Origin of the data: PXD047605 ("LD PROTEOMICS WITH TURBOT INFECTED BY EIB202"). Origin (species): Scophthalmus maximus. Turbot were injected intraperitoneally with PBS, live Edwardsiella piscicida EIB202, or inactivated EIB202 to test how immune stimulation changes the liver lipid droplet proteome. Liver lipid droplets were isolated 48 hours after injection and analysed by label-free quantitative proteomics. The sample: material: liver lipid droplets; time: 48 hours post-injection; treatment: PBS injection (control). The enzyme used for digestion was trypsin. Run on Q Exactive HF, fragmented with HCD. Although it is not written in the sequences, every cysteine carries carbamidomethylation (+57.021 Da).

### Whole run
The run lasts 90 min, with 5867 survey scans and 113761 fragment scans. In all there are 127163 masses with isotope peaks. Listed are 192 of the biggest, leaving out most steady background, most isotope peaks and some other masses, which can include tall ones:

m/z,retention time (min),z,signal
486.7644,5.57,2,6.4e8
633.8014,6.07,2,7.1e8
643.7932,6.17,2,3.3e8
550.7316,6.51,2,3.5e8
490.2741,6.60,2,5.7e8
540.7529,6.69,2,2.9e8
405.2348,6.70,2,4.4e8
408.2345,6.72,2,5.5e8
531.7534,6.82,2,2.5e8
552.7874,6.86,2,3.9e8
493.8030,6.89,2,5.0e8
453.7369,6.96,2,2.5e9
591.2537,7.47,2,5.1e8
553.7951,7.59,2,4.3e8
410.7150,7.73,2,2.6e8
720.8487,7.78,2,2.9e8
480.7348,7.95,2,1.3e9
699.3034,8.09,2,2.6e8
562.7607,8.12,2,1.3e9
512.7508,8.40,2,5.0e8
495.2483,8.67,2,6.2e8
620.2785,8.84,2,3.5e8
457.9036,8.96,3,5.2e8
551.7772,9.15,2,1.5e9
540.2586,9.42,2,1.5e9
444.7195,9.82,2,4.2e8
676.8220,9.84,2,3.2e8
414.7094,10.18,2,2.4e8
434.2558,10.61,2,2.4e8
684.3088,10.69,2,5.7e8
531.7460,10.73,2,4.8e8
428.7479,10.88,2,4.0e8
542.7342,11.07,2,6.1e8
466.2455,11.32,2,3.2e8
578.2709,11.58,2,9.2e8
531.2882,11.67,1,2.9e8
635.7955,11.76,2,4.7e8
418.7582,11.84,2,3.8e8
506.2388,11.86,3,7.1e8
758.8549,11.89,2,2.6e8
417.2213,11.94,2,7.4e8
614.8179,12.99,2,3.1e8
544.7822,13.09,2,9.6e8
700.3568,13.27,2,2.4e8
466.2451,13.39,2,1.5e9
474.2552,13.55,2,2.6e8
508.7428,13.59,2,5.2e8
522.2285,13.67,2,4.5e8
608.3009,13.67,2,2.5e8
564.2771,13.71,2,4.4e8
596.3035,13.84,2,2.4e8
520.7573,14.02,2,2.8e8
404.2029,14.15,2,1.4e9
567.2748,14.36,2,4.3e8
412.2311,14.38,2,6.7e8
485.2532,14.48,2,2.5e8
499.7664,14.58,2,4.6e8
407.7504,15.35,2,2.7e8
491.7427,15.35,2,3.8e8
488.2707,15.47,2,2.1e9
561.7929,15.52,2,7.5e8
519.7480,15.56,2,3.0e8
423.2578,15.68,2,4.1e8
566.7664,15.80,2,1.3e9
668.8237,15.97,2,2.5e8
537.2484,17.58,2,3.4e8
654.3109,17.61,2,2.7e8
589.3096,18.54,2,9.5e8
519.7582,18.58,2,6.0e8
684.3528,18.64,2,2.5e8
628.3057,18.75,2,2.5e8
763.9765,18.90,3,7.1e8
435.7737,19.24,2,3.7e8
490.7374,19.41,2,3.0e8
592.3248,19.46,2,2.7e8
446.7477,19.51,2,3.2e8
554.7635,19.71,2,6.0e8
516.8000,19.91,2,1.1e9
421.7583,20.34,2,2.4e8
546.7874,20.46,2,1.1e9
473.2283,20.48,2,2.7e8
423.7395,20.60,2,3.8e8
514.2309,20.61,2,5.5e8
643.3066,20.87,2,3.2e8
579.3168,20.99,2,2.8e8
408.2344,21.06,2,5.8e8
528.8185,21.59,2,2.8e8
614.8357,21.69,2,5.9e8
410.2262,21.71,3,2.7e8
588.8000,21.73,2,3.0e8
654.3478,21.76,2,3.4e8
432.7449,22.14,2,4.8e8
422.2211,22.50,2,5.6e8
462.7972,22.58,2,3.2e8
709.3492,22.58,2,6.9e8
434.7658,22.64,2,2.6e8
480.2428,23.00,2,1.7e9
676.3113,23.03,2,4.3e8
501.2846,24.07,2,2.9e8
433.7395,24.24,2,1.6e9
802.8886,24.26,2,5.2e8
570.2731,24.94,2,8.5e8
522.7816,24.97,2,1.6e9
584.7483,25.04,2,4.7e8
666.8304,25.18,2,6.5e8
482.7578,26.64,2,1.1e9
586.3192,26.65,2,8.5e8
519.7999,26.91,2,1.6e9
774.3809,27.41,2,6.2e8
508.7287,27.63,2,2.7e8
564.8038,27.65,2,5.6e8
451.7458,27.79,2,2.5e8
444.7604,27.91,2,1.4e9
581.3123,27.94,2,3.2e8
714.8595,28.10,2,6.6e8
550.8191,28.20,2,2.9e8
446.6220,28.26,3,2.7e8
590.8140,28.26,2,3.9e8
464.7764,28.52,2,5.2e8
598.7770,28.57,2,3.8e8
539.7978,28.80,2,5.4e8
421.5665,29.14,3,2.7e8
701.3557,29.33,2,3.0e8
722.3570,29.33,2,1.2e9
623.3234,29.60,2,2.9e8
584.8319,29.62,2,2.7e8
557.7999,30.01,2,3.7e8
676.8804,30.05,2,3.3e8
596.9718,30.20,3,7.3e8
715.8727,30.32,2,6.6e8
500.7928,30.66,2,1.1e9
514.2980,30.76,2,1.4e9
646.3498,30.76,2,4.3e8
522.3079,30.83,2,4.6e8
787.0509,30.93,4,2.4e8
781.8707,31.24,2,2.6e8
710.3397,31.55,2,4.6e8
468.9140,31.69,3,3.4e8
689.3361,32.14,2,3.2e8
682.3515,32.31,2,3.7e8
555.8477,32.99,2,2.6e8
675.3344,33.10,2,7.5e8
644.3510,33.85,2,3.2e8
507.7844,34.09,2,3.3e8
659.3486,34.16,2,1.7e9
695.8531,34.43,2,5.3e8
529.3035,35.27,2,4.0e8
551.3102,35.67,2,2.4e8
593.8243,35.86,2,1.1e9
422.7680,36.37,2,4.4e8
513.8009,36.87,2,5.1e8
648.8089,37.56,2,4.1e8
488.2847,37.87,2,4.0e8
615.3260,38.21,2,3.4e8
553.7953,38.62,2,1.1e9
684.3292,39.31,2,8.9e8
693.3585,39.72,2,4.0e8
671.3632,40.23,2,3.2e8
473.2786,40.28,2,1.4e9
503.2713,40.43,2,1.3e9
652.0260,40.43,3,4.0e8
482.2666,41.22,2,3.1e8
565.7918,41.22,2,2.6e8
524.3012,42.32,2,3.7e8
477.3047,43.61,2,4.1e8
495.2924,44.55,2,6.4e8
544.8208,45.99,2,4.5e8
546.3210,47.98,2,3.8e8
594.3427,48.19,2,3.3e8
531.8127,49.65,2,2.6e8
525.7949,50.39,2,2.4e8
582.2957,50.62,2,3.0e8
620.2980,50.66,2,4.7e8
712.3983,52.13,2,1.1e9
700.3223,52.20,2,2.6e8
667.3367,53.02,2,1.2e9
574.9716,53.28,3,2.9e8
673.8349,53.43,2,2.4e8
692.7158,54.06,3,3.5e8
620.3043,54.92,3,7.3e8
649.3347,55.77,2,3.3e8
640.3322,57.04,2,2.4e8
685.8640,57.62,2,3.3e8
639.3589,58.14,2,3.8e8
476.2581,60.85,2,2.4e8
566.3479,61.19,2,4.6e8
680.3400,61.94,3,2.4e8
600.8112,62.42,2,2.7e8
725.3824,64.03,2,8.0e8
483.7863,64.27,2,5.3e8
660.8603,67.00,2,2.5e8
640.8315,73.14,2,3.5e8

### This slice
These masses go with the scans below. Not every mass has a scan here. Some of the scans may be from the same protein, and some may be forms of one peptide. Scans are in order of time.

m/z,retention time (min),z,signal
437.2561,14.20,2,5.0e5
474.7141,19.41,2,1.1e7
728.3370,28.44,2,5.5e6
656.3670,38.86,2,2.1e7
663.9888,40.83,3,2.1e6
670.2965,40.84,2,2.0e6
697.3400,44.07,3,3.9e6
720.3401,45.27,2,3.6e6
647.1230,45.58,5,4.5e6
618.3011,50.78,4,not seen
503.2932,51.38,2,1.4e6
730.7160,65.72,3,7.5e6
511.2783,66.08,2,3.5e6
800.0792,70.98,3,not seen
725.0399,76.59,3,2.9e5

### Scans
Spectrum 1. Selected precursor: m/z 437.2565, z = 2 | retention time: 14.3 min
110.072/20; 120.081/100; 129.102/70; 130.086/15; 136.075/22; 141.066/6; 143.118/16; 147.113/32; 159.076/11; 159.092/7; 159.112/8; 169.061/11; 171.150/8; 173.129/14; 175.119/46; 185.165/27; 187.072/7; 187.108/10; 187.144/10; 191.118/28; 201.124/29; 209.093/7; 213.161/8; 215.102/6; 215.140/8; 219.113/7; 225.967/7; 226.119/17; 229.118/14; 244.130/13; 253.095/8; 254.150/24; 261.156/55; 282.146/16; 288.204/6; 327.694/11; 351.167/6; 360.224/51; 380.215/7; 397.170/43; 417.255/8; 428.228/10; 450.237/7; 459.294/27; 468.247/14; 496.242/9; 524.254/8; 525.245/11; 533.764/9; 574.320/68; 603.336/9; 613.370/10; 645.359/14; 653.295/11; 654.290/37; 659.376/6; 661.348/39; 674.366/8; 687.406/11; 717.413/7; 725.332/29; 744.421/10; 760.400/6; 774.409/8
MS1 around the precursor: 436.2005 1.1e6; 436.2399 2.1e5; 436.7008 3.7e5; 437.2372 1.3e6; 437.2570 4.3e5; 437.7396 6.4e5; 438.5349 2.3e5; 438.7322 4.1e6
Annotation: 129.10 -> y1-H2O | 574.32 -> y5 | 261.16 -> y2 | 360.22 -> y3 | 147.11 -> y1 | 459.29 -> y4 | 130.09 -> y1-NH3 | 244.13 -> y2-NH3 | 687.41 -> y6 | 187.11 -> b2 | 159.11 -> a2
Best match: SVIDVVNK
Reliability: 0.95
Also possible: none
Source protein: Phosphoinositide phospholipase C (PLCL2, A0A8D3ART9)

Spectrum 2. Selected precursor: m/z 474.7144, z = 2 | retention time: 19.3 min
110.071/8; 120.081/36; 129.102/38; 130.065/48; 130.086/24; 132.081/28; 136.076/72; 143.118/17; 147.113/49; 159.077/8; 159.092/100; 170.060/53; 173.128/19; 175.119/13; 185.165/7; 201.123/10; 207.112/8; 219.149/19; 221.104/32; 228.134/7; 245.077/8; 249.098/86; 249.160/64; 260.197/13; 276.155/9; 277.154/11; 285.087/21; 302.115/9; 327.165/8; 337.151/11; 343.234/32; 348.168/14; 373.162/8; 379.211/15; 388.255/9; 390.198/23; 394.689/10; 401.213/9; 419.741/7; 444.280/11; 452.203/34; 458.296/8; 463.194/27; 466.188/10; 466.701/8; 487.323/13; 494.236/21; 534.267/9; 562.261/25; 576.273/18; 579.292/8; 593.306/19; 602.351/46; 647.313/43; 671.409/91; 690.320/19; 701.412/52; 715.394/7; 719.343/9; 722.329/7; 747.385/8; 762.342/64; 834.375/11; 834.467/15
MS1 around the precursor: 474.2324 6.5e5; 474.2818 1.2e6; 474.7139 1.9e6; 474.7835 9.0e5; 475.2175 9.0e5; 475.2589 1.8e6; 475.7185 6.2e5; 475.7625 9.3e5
Annotation: 159.09 -> imm(W) | 762.34 -> y6 | 147.11 -> y1 | 647.31 -> y5 | 129.10 -> y1-H2O | 130.09 -> y1-NH3 | 390.20 -> y3 | 576.27 -> y4 | 302.12 -> b2 | 276.16 -> y2 | 373.16 -> y6-NH3(2+)
Best match: WDAWNEK
Reliability: 0.99
Also possible: none
Source protein: Putative acyl-CoA-binding protein-like (SMAX5B_003899, A0A2U9AVE7)
Likely interfering peptide: LYGAVTPVK [z=2] - 277.15 -> b2 | 343.23 -> y3 | 444.28 -> y4 | 671.41 -> y7 | 834.47 -> y8

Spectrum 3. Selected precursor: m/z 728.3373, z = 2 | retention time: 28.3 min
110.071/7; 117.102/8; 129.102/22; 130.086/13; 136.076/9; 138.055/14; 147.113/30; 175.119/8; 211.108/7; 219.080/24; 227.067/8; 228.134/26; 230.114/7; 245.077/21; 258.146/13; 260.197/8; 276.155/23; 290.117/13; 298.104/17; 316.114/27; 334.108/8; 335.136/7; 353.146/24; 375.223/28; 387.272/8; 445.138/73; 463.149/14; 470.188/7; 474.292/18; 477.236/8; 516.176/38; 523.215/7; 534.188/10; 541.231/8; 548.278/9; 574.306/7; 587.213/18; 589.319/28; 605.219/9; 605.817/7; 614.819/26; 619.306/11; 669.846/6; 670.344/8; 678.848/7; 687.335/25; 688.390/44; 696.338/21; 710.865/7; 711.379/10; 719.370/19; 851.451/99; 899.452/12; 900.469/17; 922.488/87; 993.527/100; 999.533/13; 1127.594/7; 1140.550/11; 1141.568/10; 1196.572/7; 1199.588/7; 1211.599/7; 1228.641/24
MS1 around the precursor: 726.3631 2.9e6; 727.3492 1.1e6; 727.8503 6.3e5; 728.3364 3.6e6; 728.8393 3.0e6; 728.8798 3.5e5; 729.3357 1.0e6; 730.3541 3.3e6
Annotation: 993.53 -> y9 | 851.45 -> y7 | 922.49 -> y8 | 445.14 -> b4-H2O | 688.39 -> y6 | 516.18 -> b5-H2O | 147.11 -> y1 | 375.22 -> y3 | 589.32 -> y5 | 316.11 -> b3 | 219.08 -> AM(+15.99) internal | 276.16 -> y2 | 129.10 -> y1-H2O | 245.08 -> b2 | 696.34 -> parent-CH4SO(2+) | 474.29 -> y4 | 587.21 -> b6-H2O | 298.10 -> b3-H2O | 463.15 -> b4 | 258.15 -> y2-H2O | 130.09 -> y1-NH3 | 290.12 -> AM(+15.99)A internal | 1140.55 -> y10 | 534.19 -> b5 | 605.22 -> b6 | 136.08 -> imm(Y) | 334.11 -> DAM(+15.99) internal | 227.07 -> b2-H2O | 477.24 -> YVDV internal | 470.19 -> b5-CH4SO | 1211.60 -> y11
Best match: EDAM(+15.99)AAYVDVVEK
Reliability: 0.99
Also possible: none
Source protein: Putative acyl-CoA-binding protein-like (SMAX5B_003899, A0A2U9AVE7)

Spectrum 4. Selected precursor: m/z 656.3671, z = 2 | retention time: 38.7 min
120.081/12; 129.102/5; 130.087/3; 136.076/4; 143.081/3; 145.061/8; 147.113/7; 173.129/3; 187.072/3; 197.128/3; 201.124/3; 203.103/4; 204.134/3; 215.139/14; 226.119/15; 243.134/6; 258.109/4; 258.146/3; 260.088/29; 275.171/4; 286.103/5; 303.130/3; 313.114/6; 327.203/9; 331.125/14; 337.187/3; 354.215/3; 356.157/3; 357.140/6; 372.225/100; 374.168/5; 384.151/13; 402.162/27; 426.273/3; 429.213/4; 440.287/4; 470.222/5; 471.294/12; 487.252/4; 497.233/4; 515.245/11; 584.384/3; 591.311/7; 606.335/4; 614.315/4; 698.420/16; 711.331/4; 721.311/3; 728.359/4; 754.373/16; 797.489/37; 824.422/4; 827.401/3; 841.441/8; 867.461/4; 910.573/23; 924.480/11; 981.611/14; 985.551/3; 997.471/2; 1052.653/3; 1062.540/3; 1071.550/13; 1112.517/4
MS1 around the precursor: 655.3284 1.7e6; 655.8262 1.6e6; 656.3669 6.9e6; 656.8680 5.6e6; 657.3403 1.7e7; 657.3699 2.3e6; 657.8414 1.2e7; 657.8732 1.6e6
Annotation: none made
Best match: none found
Some peaks fit a peptide that may have been co-isolated: EIFGLYGQTTGK [z=2] - 147.11 -> y1 | 204.13 -> y2 | 243.13 -> b2 | 591.31 -> y6 | 754.37 -> y7 | 867.46 -> y8 | 924.48 -> y9 | 1071.55 -> y10

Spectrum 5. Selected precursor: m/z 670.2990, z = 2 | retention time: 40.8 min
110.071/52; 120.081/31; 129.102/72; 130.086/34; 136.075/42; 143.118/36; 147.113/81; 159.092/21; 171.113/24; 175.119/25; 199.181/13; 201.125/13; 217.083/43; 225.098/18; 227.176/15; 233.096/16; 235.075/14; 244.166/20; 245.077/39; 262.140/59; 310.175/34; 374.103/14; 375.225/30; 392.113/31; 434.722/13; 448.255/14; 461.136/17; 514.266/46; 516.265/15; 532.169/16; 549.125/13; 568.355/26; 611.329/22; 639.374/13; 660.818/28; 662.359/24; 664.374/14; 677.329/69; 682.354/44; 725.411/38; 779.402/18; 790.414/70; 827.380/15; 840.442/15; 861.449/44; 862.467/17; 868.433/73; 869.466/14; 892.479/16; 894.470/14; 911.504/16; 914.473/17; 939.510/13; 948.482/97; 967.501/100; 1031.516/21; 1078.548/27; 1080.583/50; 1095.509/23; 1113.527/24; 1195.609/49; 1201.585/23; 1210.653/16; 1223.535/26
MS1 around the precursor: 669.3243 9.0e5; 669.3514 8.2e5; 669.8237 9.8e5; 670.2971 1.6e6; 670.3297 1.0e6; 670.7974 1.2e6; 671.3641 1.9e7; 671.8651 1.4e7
Annotation: 948.48 -> y8 | 147.11 -> y1 | 129.10 -> y1-H2O | 790.41 -> y6 | 677.33 -> y5 | 514.27 -> y4 | 861.45 -> y7 | 217.08 -> a2 | 136.08 -> imm(Y) | 245.08 -> b2 | 310.18 -> y2 | 130.09 -> y1-NH3 | 392.11 -> b3 | 120.08 -> imm(F) | 1095.51 -> y9 | 1031.52 -> y9-CH4SO | 461.14 -> b4-H2O | 532.17 -> b5-H2O | 374.10 -> b3-H2O
Best match: DEM(+15.99)SALYGFYK
Reliability: 0.99
Also possible: none
Source protein: Putative acyl-CoA-binding protein-like (SMAX5B_003899, A0A2U9AVE7)

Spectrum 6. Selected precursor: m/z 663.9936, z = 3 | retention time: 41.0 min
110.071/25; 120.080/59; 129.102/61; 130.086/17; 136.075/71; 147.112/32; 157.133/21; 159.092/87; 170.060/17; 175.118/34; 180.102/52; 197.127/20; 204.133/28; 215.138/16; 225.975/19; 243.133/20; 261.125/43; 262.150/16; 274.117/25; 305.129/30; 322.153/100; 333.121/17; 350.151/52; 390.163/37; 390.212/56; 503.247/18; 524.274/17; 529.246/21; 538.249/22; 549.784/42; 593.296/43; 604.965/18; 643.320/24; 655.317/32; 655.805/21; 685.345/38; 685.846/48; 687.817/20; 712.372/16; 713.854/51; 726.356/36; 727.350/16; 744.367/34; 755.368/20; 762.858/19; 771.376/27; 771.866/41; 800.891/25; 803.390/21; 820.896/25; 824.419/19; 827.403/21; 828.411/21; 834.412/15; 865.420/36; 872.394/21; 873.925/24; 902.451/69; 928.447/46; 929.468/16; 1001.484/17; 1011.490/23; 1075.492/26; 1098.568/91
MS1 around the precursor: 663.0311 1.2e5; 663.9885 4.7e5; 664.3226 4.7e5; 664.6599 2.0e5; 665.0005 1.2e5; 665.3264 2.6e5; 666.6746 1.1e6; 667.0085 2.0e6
Annotation: 322.15 -> a2 | 1098.57 -> y9 | 159.09 -> imm(W) | 136.08 -> imm(Y) | 902.45 -> y7 | 120.08 -> imm(F) | 350.15 -> b2 | 713.85 -> y13(2+) | 685.85 -> y12(2+) iso1 | 593.30 -> y10(2+) | 549.78 -> y9(2+) | 685.35 -> y12(2+) | 175.12 -> y1 | 771.38 -> y14(2+) | 110.07 -> imm(H) | 820.90 -> y15(2+) | 197.13 -> PV internal | 755.37 -> y6 | 762.86 -> y14-NH3(2+) | 262.15 -> y2
Best match: WYVDGPSSPVFQEHVSR
Reliability: 0.90
Also possible: none
Source protein: Terpene cyclase/mutase family member (LSS, A0A8D3DJH7)

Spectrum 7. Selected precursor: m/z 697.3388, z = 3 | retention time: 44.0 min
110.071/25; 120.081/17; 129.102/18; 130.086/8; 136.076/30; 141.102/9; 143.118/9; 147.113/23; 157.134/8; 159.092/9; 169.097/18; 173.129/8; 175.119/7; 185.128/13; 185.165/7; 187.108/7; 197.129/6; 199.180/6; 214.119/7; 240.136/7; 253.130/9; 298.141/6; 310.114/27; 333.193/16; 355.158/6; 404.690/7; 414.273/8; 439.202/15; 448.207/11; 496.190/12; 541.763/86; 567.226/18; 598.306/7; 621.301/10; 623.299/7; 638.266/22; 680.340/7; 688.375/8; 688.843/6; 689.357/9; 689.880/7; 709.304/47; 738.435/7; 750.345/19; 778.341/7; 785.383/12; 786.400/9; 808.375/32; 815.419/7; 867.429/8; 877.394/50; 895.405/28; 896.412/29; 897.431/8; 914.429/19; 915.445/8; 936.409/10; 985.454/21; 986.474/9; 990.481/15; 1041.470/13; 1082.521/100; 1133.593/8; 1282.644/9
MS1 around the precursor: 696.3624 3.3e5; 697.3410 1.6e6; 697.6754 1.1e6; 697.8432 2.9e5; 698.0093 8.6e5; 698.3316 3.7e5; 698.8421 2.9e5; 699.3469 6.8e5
Annotation: 1082.52 -> y9 | 541.76 -> y9(2+) | 877.39 -> b9-H2O | 709.30 -> b7 | 808.38 -> b8 | 896.41 -> y7-H2O | 895.41 -> b9 | 310.11 -> b3 | 110.07 -> imm(H) | 147.11 -> y1 | 638.27 -> b6 | 914.43 -> y7 | 567.23 -> b5 | 169.10 -> PA internal | 129.10 -> y1-H2O | 333.19 -> y2 | 990.48 -> b10-H2O | 439.20 -> b9-H2O(2+) | 496.19 -> b4 | 785.38 -> y6 | 448.21 -> b9(2+) | 621.30 -> PAESHV internal | 141.10 -> PA-CO internal | 159.09 -> imm(W) | 1282.64 -> y11 | 130.09 -> y1-NH3 | 598.31 -> y10(2+) | 680.34 -> y5-H2O | 187.11 -> VS internal | 214.12 -> AAA internal | 404.69 -> b8(2+) | 298.14 -> PAE internal | 355.16 -> b7(2+)
Best match: DGHWAAAVSLPAESHVEWK
Reliability: 0.99
Also possible: none
Source protein: a variant or close relative of Starch-binding domain-containing protein 1 (SMAX5B_015138, A0A2U9CJH7)

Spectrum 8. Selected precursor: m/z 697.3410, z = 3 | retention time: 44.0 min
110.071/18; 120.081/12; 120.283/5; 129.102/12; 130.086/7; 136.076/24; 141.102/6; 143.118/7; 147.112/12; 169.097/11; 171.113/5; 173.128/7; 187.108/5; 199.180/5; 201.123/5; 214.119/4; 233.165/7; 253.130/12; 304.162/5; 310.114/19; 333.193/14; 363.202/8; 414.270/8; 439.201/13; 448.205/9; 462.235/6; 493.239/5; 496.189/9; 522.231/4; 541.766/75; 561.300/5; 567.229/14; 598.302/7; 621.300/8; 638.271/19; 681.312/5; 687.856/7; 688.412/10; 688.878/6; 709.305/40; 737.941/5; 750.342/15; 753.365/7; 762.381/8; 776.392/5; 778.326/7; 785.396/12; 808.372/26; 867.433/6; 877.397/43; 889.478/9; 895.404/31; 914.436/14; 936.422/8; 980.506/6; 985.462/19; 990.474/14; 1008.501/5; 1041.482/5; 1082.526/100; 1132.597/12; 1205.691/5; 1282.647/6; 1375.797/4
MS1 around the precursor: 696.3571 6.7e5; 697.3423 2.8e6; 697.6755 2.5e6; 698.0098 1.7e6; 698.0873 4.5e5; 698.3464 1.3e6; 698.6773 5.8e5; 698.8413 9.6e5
The same precursor as scan 7 and at about the same time. Recurring here: that scan's y1, y2, y6, y7, y9, y9(2+), y10(2+) and y11.
Annotation: 1082.53 -> y9 | 541.77 -> y9(2+) | 877.40 -> b9-H2O | 709.31 -> b7 | 895.40 -> b9 | 808.37 -> b8 | 310.11 -> b3 | 985.46 -> y8 | 638.27 -> b6 | 110.07 -> imm(H) | 990.47 -> b10-H2O | 333.19 -> y2 | 567.23 -> b5 | 914.44 -> y7 | 439.20 -> b9-H2O(2+) | 147.11 -> y1 | 785.40 -> y6 | 129.10 -> y1-H2O | 169.10 -> PA internal | 448.21 -> b9(2+) | 496.19 -> b4 | 621.30 -> PAESHV internal | 143.12 -> AV-CO internal | 130.09 -> y1-NH3 | 598.30 -> y10(2+) | 173.13 -> SL-CO internal | 1282.65 -> y11 | 141.10 -> PA-CO internal | 462.24 -> y3 | 201.12 -> SL internal | 681.31 -> a7 | 187.11 -> VS internal | 493.24 -> y8(2+) | 561.30 -> y4 | 171.11 -> AV internal | 214.12 -> AAA internal | 522.23 -> PAESH internal
Best match: DGHWAAAVSLPAESHVEWK
Reliability: 0.99
Also possible: none
Source protein: a variant or close relative of Starch-binding domain-containing protein 1 (SMAX5B_015138, A0A2U9CJH7)

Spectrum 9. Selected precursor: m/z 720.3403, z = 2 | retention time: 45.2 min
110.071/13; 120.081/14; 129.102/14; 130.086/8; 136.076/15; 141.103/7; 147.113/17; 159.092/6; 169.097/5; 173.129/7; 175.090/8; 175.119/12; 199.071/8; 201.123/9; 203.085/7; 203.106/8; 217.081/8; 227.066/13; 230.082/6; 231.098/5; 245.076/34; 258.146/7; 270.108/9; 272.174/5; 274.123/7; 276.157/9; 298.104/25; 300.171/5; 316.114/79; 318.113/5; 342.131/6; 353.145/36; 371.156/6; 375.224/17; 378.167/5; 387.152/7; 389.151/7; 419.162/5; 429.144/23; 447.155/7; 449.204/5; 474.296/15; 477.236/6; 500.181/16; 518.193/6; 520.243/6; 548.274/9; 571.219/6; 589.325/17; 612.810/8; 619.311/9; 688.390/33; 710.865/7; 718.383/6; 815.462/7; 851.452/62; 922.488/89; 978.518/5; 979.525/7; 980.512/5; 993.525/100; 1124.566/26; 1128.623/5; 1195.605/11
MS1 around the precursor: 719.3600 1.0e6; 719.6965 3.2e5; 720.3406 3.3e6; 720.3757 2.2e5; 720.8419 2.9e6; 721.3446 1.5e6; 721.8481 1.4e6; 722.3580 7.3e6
Relative to scan 3, the neutral mass is about 15.99 Da lighter. The peaks in common include that scan's y2, y3, y4, y5, y6, y7, y8 and y9. Shifted by that mass: that scan's b4 to 447.16, b5 to 518.19, y10 to 1124.57, y11 to 1195.61.
Annotation: 993.53 -> y9 | 922.49 -> y8 | 316.11 -> b3 | 851.45 -> y7 | 245.08 -> b2 | 688.39 -> y6 | 1124.57 -> y10 | 298.10 -> b3-H2O | 429.14 -> b4-H2O | 147.11 -> y1 | 375.22 -> y3 | 589.33 -> y5 | 500.18 -> b5-H2O | 136.08 -> imm(Y) | 474.30 -> y4 | 129.10 -> y1-H2O | 227.07 -> b2-H2O | 1195.61 -> y11 | 276.16 -> y2 | 217.08 -> a2 | 130.09 -> y1-NH3 | 175.09 -> AM-CO internal | 203.09 -> AM internal | 274.12 -> AMA internal | 389.15 -> DAMA internal | 447.16 -> b4 | 258.15 -> y2-H2O | 518.19 -> b5 | 477.24 -> YVDV internal | 571.22 -> b6-H2O | 378.17 -> YVD internal | 419.16 -> a4 | 449.20 -> AYVD internal | 318.11 -> DAM internal
Best match: EDAMAAYVDVVEK
Reliability: 0.99
Also possible: none
Source protein: Putative acyl-CoA-binding protein-like (SMAX5B_003899, A0A2U9AVE7)

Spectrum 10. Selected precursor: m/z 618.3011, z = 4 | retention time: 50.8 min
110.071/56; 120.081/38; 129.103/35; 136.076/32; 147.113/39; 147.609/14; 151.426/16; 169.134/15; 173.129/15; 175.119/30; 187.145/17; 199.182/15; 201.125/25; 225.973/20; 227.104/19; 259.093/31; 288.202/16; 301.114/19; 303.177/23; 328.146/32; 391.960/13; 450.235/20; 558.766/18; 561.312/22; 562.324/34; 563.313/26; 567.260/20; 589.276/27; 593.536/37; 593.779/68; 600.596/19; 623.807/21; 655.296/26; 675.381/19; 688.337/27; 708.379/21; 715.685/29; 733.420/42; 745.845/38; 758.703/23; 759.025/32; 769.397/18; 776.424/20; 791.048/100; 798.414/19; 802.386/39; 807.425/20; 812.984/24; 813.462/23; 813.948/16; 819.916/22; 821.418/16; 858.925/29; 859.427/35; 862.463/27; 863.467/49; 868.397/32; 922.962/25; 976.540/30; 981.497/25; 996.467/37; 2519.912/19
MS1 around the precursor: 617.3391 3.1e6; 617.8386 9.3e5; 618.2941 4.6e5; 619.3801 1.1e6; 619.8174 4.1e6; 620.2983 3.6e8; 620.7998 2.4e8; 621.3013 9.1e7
Annotation: 791.05 -> y18(3+) | 110.07 -> imm(H) | 802.39 -> y12(2+) | 745.85 -> y11(2+) | 996.47 -> y7 | 593.54 -> y18(4+) | 859.43 -> y13(2+) iso1 | 868.40 -> y6 | 136.08 -> imm(Y) | 175.12 -> y1 | 715.69 -> y16(3+) | 858.93 -> y13(2+) | 688.34 -> y10(2+) | 922.96 -> y14(2+) | 303.18 -> y2 | 758.70 -> y17(3+) | 623.81 -> y9(2+) | 708.38 -> y5 | 567.26 -> y8(2+) | 169.13 -> a2
Best match: VPEYHQLLDEIHQCYLEQR
Reliability: 0.99
Also possible: none
Source protein: Conserved oligomeric Golgi complex subunit 3 (F2P81_021244, A0A6A4S0Q4)

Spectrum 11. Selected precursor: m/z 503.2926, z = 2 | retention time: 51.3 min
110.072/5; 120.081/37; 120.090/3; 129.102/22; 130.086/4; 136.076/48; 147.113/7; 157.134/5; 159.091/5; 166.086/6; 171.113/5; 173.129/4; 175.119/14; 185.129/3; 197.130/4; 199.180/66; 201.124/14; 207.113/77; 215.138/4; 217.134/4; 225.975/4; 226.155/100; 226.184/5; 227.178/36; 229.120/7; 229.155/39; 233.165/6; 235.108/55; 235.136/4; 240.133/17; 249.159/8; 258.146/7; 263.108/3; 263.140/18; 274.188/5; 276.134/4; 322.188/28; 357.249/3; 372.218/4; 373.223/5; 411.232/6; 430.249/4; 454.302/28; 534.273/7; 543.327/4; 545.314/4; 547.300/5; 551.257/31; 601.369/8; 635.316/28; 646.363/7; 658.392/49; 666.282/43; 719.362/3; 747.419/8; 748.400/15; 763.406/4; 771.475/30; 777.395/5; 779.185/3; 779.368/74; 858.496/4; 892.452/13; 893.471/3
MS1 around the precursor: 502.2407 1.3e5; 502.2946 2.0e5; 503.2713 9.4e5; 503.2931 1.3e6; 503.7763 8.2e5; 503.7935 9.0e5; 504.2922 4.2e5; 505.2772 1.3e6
Annotation: none made
Best match: no reliable match

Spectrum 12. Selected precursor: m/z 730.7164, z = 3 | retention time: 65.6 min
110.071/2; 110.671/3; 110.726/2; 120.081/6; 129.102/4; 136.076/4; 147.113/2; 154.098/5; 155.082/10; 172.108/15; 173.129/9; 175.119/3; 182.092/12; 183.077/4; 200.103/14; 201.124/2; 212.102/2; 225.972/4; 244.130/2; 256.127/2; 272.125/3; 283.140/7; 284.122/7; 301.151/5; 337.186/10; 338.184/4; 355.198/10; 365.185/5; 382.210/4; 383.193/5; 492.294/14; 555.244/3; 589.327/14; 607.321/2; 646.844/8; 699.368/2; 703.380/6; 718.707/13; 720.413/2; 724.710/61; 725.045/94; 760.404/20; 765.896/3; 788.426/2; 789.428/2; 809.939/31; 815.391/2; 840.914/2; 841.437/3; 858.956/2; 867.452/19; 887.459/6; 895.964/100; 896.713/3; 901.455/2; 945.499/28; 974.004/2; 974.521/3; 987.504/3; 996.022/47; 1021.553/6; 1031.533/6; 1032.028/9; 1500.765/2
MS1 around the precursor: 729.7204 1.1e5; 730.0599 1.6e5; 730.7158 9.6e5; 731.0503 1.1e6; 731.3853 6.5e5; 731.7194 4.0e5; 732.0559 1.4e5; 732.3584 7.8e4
Annotation: 895.96 -> y16(2+) | 725.05 -> parent-NH3(3+) | 724.71 -> parent-H2O(3+) | 996.02 -> y18(2+) | 809.94 -> y14(2+) | 945.50 -> y17(2+) | 760.40 -> y13(2+) | 867.45 -> y15(2+) | 172.11 -> a2 | 200.10 -> b2 | 589.33 -> y10(2+) | 492.29 -> y4 | 182.09 -> b2-H2O | 155.08 -> PG internal | 1032.03 -> y19(2+) iso1 | 173.13 -> TV-CO internal | 646.84 -> y11(2+) | 284.12 -> b3-NH3 | 283.14 -> b3-H2O | 703.38 -> y12(2+) | 1031.53 -> y19(2+) | 120.08 -> imm(F) | 887.46 -> y16-NH3(2+) | 1021.55 -> y9 | 301.15 -> b3 | 383.19 -> b4-NH3 | 382.21 -> b4-H2O | 183.08 -> b2-NH3 | 175.12 -> y1 | 555.24 -> b6-NH3 | 272.13 -> VGD internal | 987.50 -> y18-NH3(2+) | 840.91 -> b16-H2O(2+) | 201.12 -> TV internal | 607.32 -> y5
Best match: QATVGDVNIDRPGFLDFIGR
Reliability: 0.99
Also possible: none
Source protein: Putative acyl-CoA-binding protein-like (SMAX5B_003899, A0A2U9AVE7)

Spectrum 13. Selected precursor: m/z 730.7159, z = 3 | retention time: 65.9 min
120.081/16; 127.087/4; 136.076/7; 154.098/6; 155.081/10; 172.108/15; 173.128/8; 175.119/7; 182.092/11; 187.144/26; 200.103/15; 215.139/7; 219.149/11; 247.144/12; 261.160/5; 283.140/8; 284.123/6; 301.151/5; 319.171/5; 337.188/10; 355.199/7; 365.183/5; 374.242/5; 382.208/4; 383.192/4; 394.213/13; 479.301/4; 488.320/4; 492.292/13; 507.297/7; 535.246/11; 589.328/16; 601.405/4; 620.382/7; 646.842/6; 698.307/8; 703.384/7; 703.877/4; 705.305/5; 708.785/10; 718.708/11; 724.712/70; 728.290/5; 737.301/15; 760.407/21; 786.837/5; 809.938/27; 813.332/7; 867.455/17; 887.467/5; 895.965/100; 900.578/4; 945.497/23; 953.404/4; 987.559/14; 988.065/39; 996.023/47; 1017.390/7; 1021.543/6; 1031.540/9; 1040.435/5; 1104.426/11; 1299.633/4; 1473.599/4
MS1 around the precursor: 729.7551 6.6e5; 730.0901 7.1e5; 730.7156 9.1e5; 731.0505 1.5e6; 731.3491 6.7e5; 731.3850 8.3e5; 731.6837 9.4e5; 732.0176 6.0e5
The same precursor as scan 12 and at about the same time. The peaks in common include that scan's y12(2+), y13(2+), y14(2+), y15(2+), y16(2+), y17(2+), y18(2+) and y19(2+).
Annotation: 895.97 -> y16(2+) | 724.71 -> parent-H2O(3+) | 996.02 -> y18(2+) | 809.94 -> y14(2+) | 945.50 -> y17(2+) | 760.41 -> y13(2+) | 867.46 -> y15(2+) | 120.08 -> imm(F) | 589.33 -> y10(2+) | 172.11 -> a2 | 200.10 -> b2 | 492.29 -> y4 | 182.09 -> b2-H2O | 155.08 -> PG internal | 1031.54 -> y19(2+) | 283.14 -> b3-H2O | 703.38 -> y12(2+) | 175.12 -> y1 | 284.12 -> b3-NH3 | 1021.54 -> y9 | 646.84 -> y11(2+) | 301.15 -> b3 | 261.16 -> FL internal | 383.19 -> b4-NH3 | 382.21 -> b4-H2O | 127.09 -> PG-CO internal
Best match: QATVGDVNIDRPGFLDFIGR
Reliability: 0.99
Also possible: none
Source protein: Putative acyl-CoA-binding protein-like (SMAX5B_003899, A0A2U9AVE7)
Likely interfering peptide: FVFILVGPSQSGM(+15.99)DYSESGR [z=3] - 247.14 -> b2 | 319.17 -> y3 | 394.21 -> b3 | 507.30 -> b4 | 535.25 -> y5 | 620.38 -> b5 | 698.31 -> y6 | 1017.39 -> y9 | 1104.43 -> y10 | 1473.60 -> y14

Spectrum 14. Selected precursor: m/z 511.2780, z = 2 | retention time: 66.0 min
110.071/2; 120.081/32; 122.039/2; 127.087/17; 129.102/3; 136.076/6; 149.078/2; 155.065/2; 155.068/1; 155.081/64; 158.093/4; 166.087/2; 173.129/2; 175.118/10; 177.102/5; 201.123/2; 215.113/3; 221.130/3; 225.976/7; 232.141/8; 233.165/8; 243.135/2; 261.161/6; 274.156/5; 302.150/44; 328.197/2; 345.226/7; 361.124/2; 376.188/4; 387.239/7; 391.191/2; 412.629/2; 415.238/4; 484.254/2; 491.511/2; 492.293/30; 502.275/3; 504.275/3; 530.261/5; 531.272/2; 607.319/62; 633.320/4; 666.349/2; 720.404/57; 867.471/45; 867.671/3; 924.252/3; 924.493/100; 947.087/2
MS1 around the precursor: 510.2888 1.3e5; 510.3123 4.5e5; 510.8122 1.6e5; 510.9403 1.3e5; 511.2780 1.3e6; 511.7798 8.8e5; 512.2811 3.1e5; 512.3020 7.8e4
Relative to scan 12, this peptide measures about 1168.59 Da lighter. The peaks in common include that scan's y1, y4 and y5.
Annotation: 924.49 -> y8 | 155.08 -> b2 | 607.32 -> y5 | 720.40 -> y6 | 867.47 -> y7 | 302.15 -> b3 | 120.08 -> imm(F) | 492.29 -> y4 | 127.09 -> a2 | 175.12 -> y1 | 233.17 -> FL-CO internal | 232.14 -> y2 | 387.24 -> a4 | 345.23 -> y3 | 261.16 -> FL internal | 274.16 -> a3 | 530.26 -> b5 | 376.19 -> FLD internal | 415.24 -> b4 | 158.09 -> y1-NH3 | 215.11 -> y2-NH3 | 502.28 -> parent-H2O(2+) | 328.20 -> y3-NH3
Best match: PGFLDFIGR
Reliability: 0.99
Also possible: none
Source protein: Putative acyl-CoA-binding protein-like (SMAX5B_003899, A0A2U9AVE7)

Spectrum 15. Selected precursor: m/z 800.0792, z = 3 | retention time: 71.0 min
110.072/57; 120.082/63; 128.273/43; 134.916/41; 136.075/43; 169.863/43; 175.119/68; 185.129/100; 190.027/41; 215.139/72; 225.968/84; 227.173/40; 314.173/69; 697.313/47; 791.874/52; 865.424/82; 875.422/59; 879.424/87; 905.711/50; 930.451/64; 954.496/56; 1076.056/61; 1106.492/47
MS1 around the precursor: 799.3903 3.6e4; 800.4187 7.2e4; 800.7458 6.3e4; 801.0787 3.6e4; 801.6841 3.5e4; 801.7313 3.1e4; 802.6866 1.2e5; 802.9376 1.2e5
Annotation: none made
Best match: unassigned

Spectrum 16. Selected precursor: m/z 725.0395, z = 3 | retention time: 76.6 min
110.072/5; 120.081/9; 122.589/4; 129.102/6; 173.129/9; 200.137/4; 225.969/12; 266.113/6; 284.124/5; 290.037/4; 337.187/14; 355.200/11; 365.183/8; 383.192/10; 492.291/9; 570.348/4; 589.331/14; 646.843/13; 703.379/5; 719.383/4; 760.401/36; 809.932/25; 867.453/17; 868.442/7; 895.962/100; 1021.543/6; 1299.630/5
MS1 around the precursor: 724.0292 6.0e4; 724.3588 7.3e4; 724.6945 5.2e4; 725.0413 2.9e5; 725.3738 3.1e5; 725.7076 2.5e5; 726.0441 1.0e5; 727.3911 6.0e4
Relative to scan 13, this peptide measures about 17.03 Da lighter. Shared peaks include scan 13's y9, y10(2+), y11(2+), y12(2+), y13(2+), y14(2+), y15(2+) and y16(2+). Moved by the same mass: that scan's b3 to 284.12.
Annotation: 895.96 -> y16(2+) | 760.40 -> y13(2+) | 809.93 -> y14(2+) | 867.45 -> y15(2+) | 589.33 -> y10(2+) | 646.84 -> y11(2+) | 355.20 -> a4 | 383.19 -> b4 | 120.08 -> imm(F) | 492.29 -> y4 | 365.18 -> b4-H2O | 1021.54 -> y9 | 266.11 -> b3-H2O | 284.12 -> b3 | 703.38 -> y12(2+)
Best match: (-17.03)-QATVGDVNIDRPGFLDFIGR
Reliability: 0.99
Also possible: none
Source protein: Putative acyl-CoA-binding protein-like (SMAX5B_003899, A0A2U9AVE7)

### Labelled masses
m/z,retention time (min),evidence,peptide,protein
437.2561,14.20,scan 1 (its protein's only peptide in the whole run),SVIDVVNK,PLCL2 (rests on one peptide)
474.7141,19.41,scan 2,WDAWNEK,Putative acyl-CoA-binding protein-like (A0A2U9AVE7)
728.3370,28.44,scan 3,EDAM(+15.99)AAYVDVVEK,Putative acyl-CoA-binding protein-like (A0A2U9AVE7)
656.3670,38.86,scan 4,unlabelled,-
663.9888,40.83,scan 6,WYVDGPSSPVFQEHVSR,LSS
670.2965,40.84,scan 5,DEM(+15.99)SALYGFYK,Putative acyl-CoA-binding protein-like (A0A2U9AVE7)
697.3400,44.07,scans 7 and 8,DGHWAAAVSLPAESHVEWK,a variant or close relative of Starch-binding domain-containing protein 1 (A0A2U9CJH7)
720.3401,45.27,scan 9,EDAMAAYVDVVEK,Putative acyl-CoA-binding protein-like (A0A2U9AVE7)
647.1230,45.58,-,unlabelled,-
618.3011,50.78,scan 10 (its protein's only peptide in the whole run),VPEYHQLLDEIHQCYLEQR,Conserved oligomeric Golgi complex subunit 3 (A0A6A4S0Q4) (rests on one peptide)
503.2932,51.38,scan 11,unlabelled,-
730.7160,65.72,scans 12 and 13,QATVGDVNIDRPGFLDFIGR,Putative acyl-CoA-binding protein-like (A0A2U9AVE7)
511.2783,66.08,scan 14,PGFLDFIGR,Putative acyl-CoA-binding protein-like (A0A2U9AVE7)
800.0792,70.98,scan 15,unlabelled,-
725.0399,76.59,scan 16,(-17.03)-QATVGDVNIDRPGFLDFIGR,Putative acyl-CoA-binding protein-like (A0A2U9AVE7)

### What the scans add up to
- Scans 2, 3, 5, 9, 12, 13, 14 and 16: 5 peptides of Putative acyl-CoA-binding protein-like (SMAX5B_003899, A0A2U9AVE7). These scans cover residues 22-52, 55-61 and 67-79 of its 89 residues.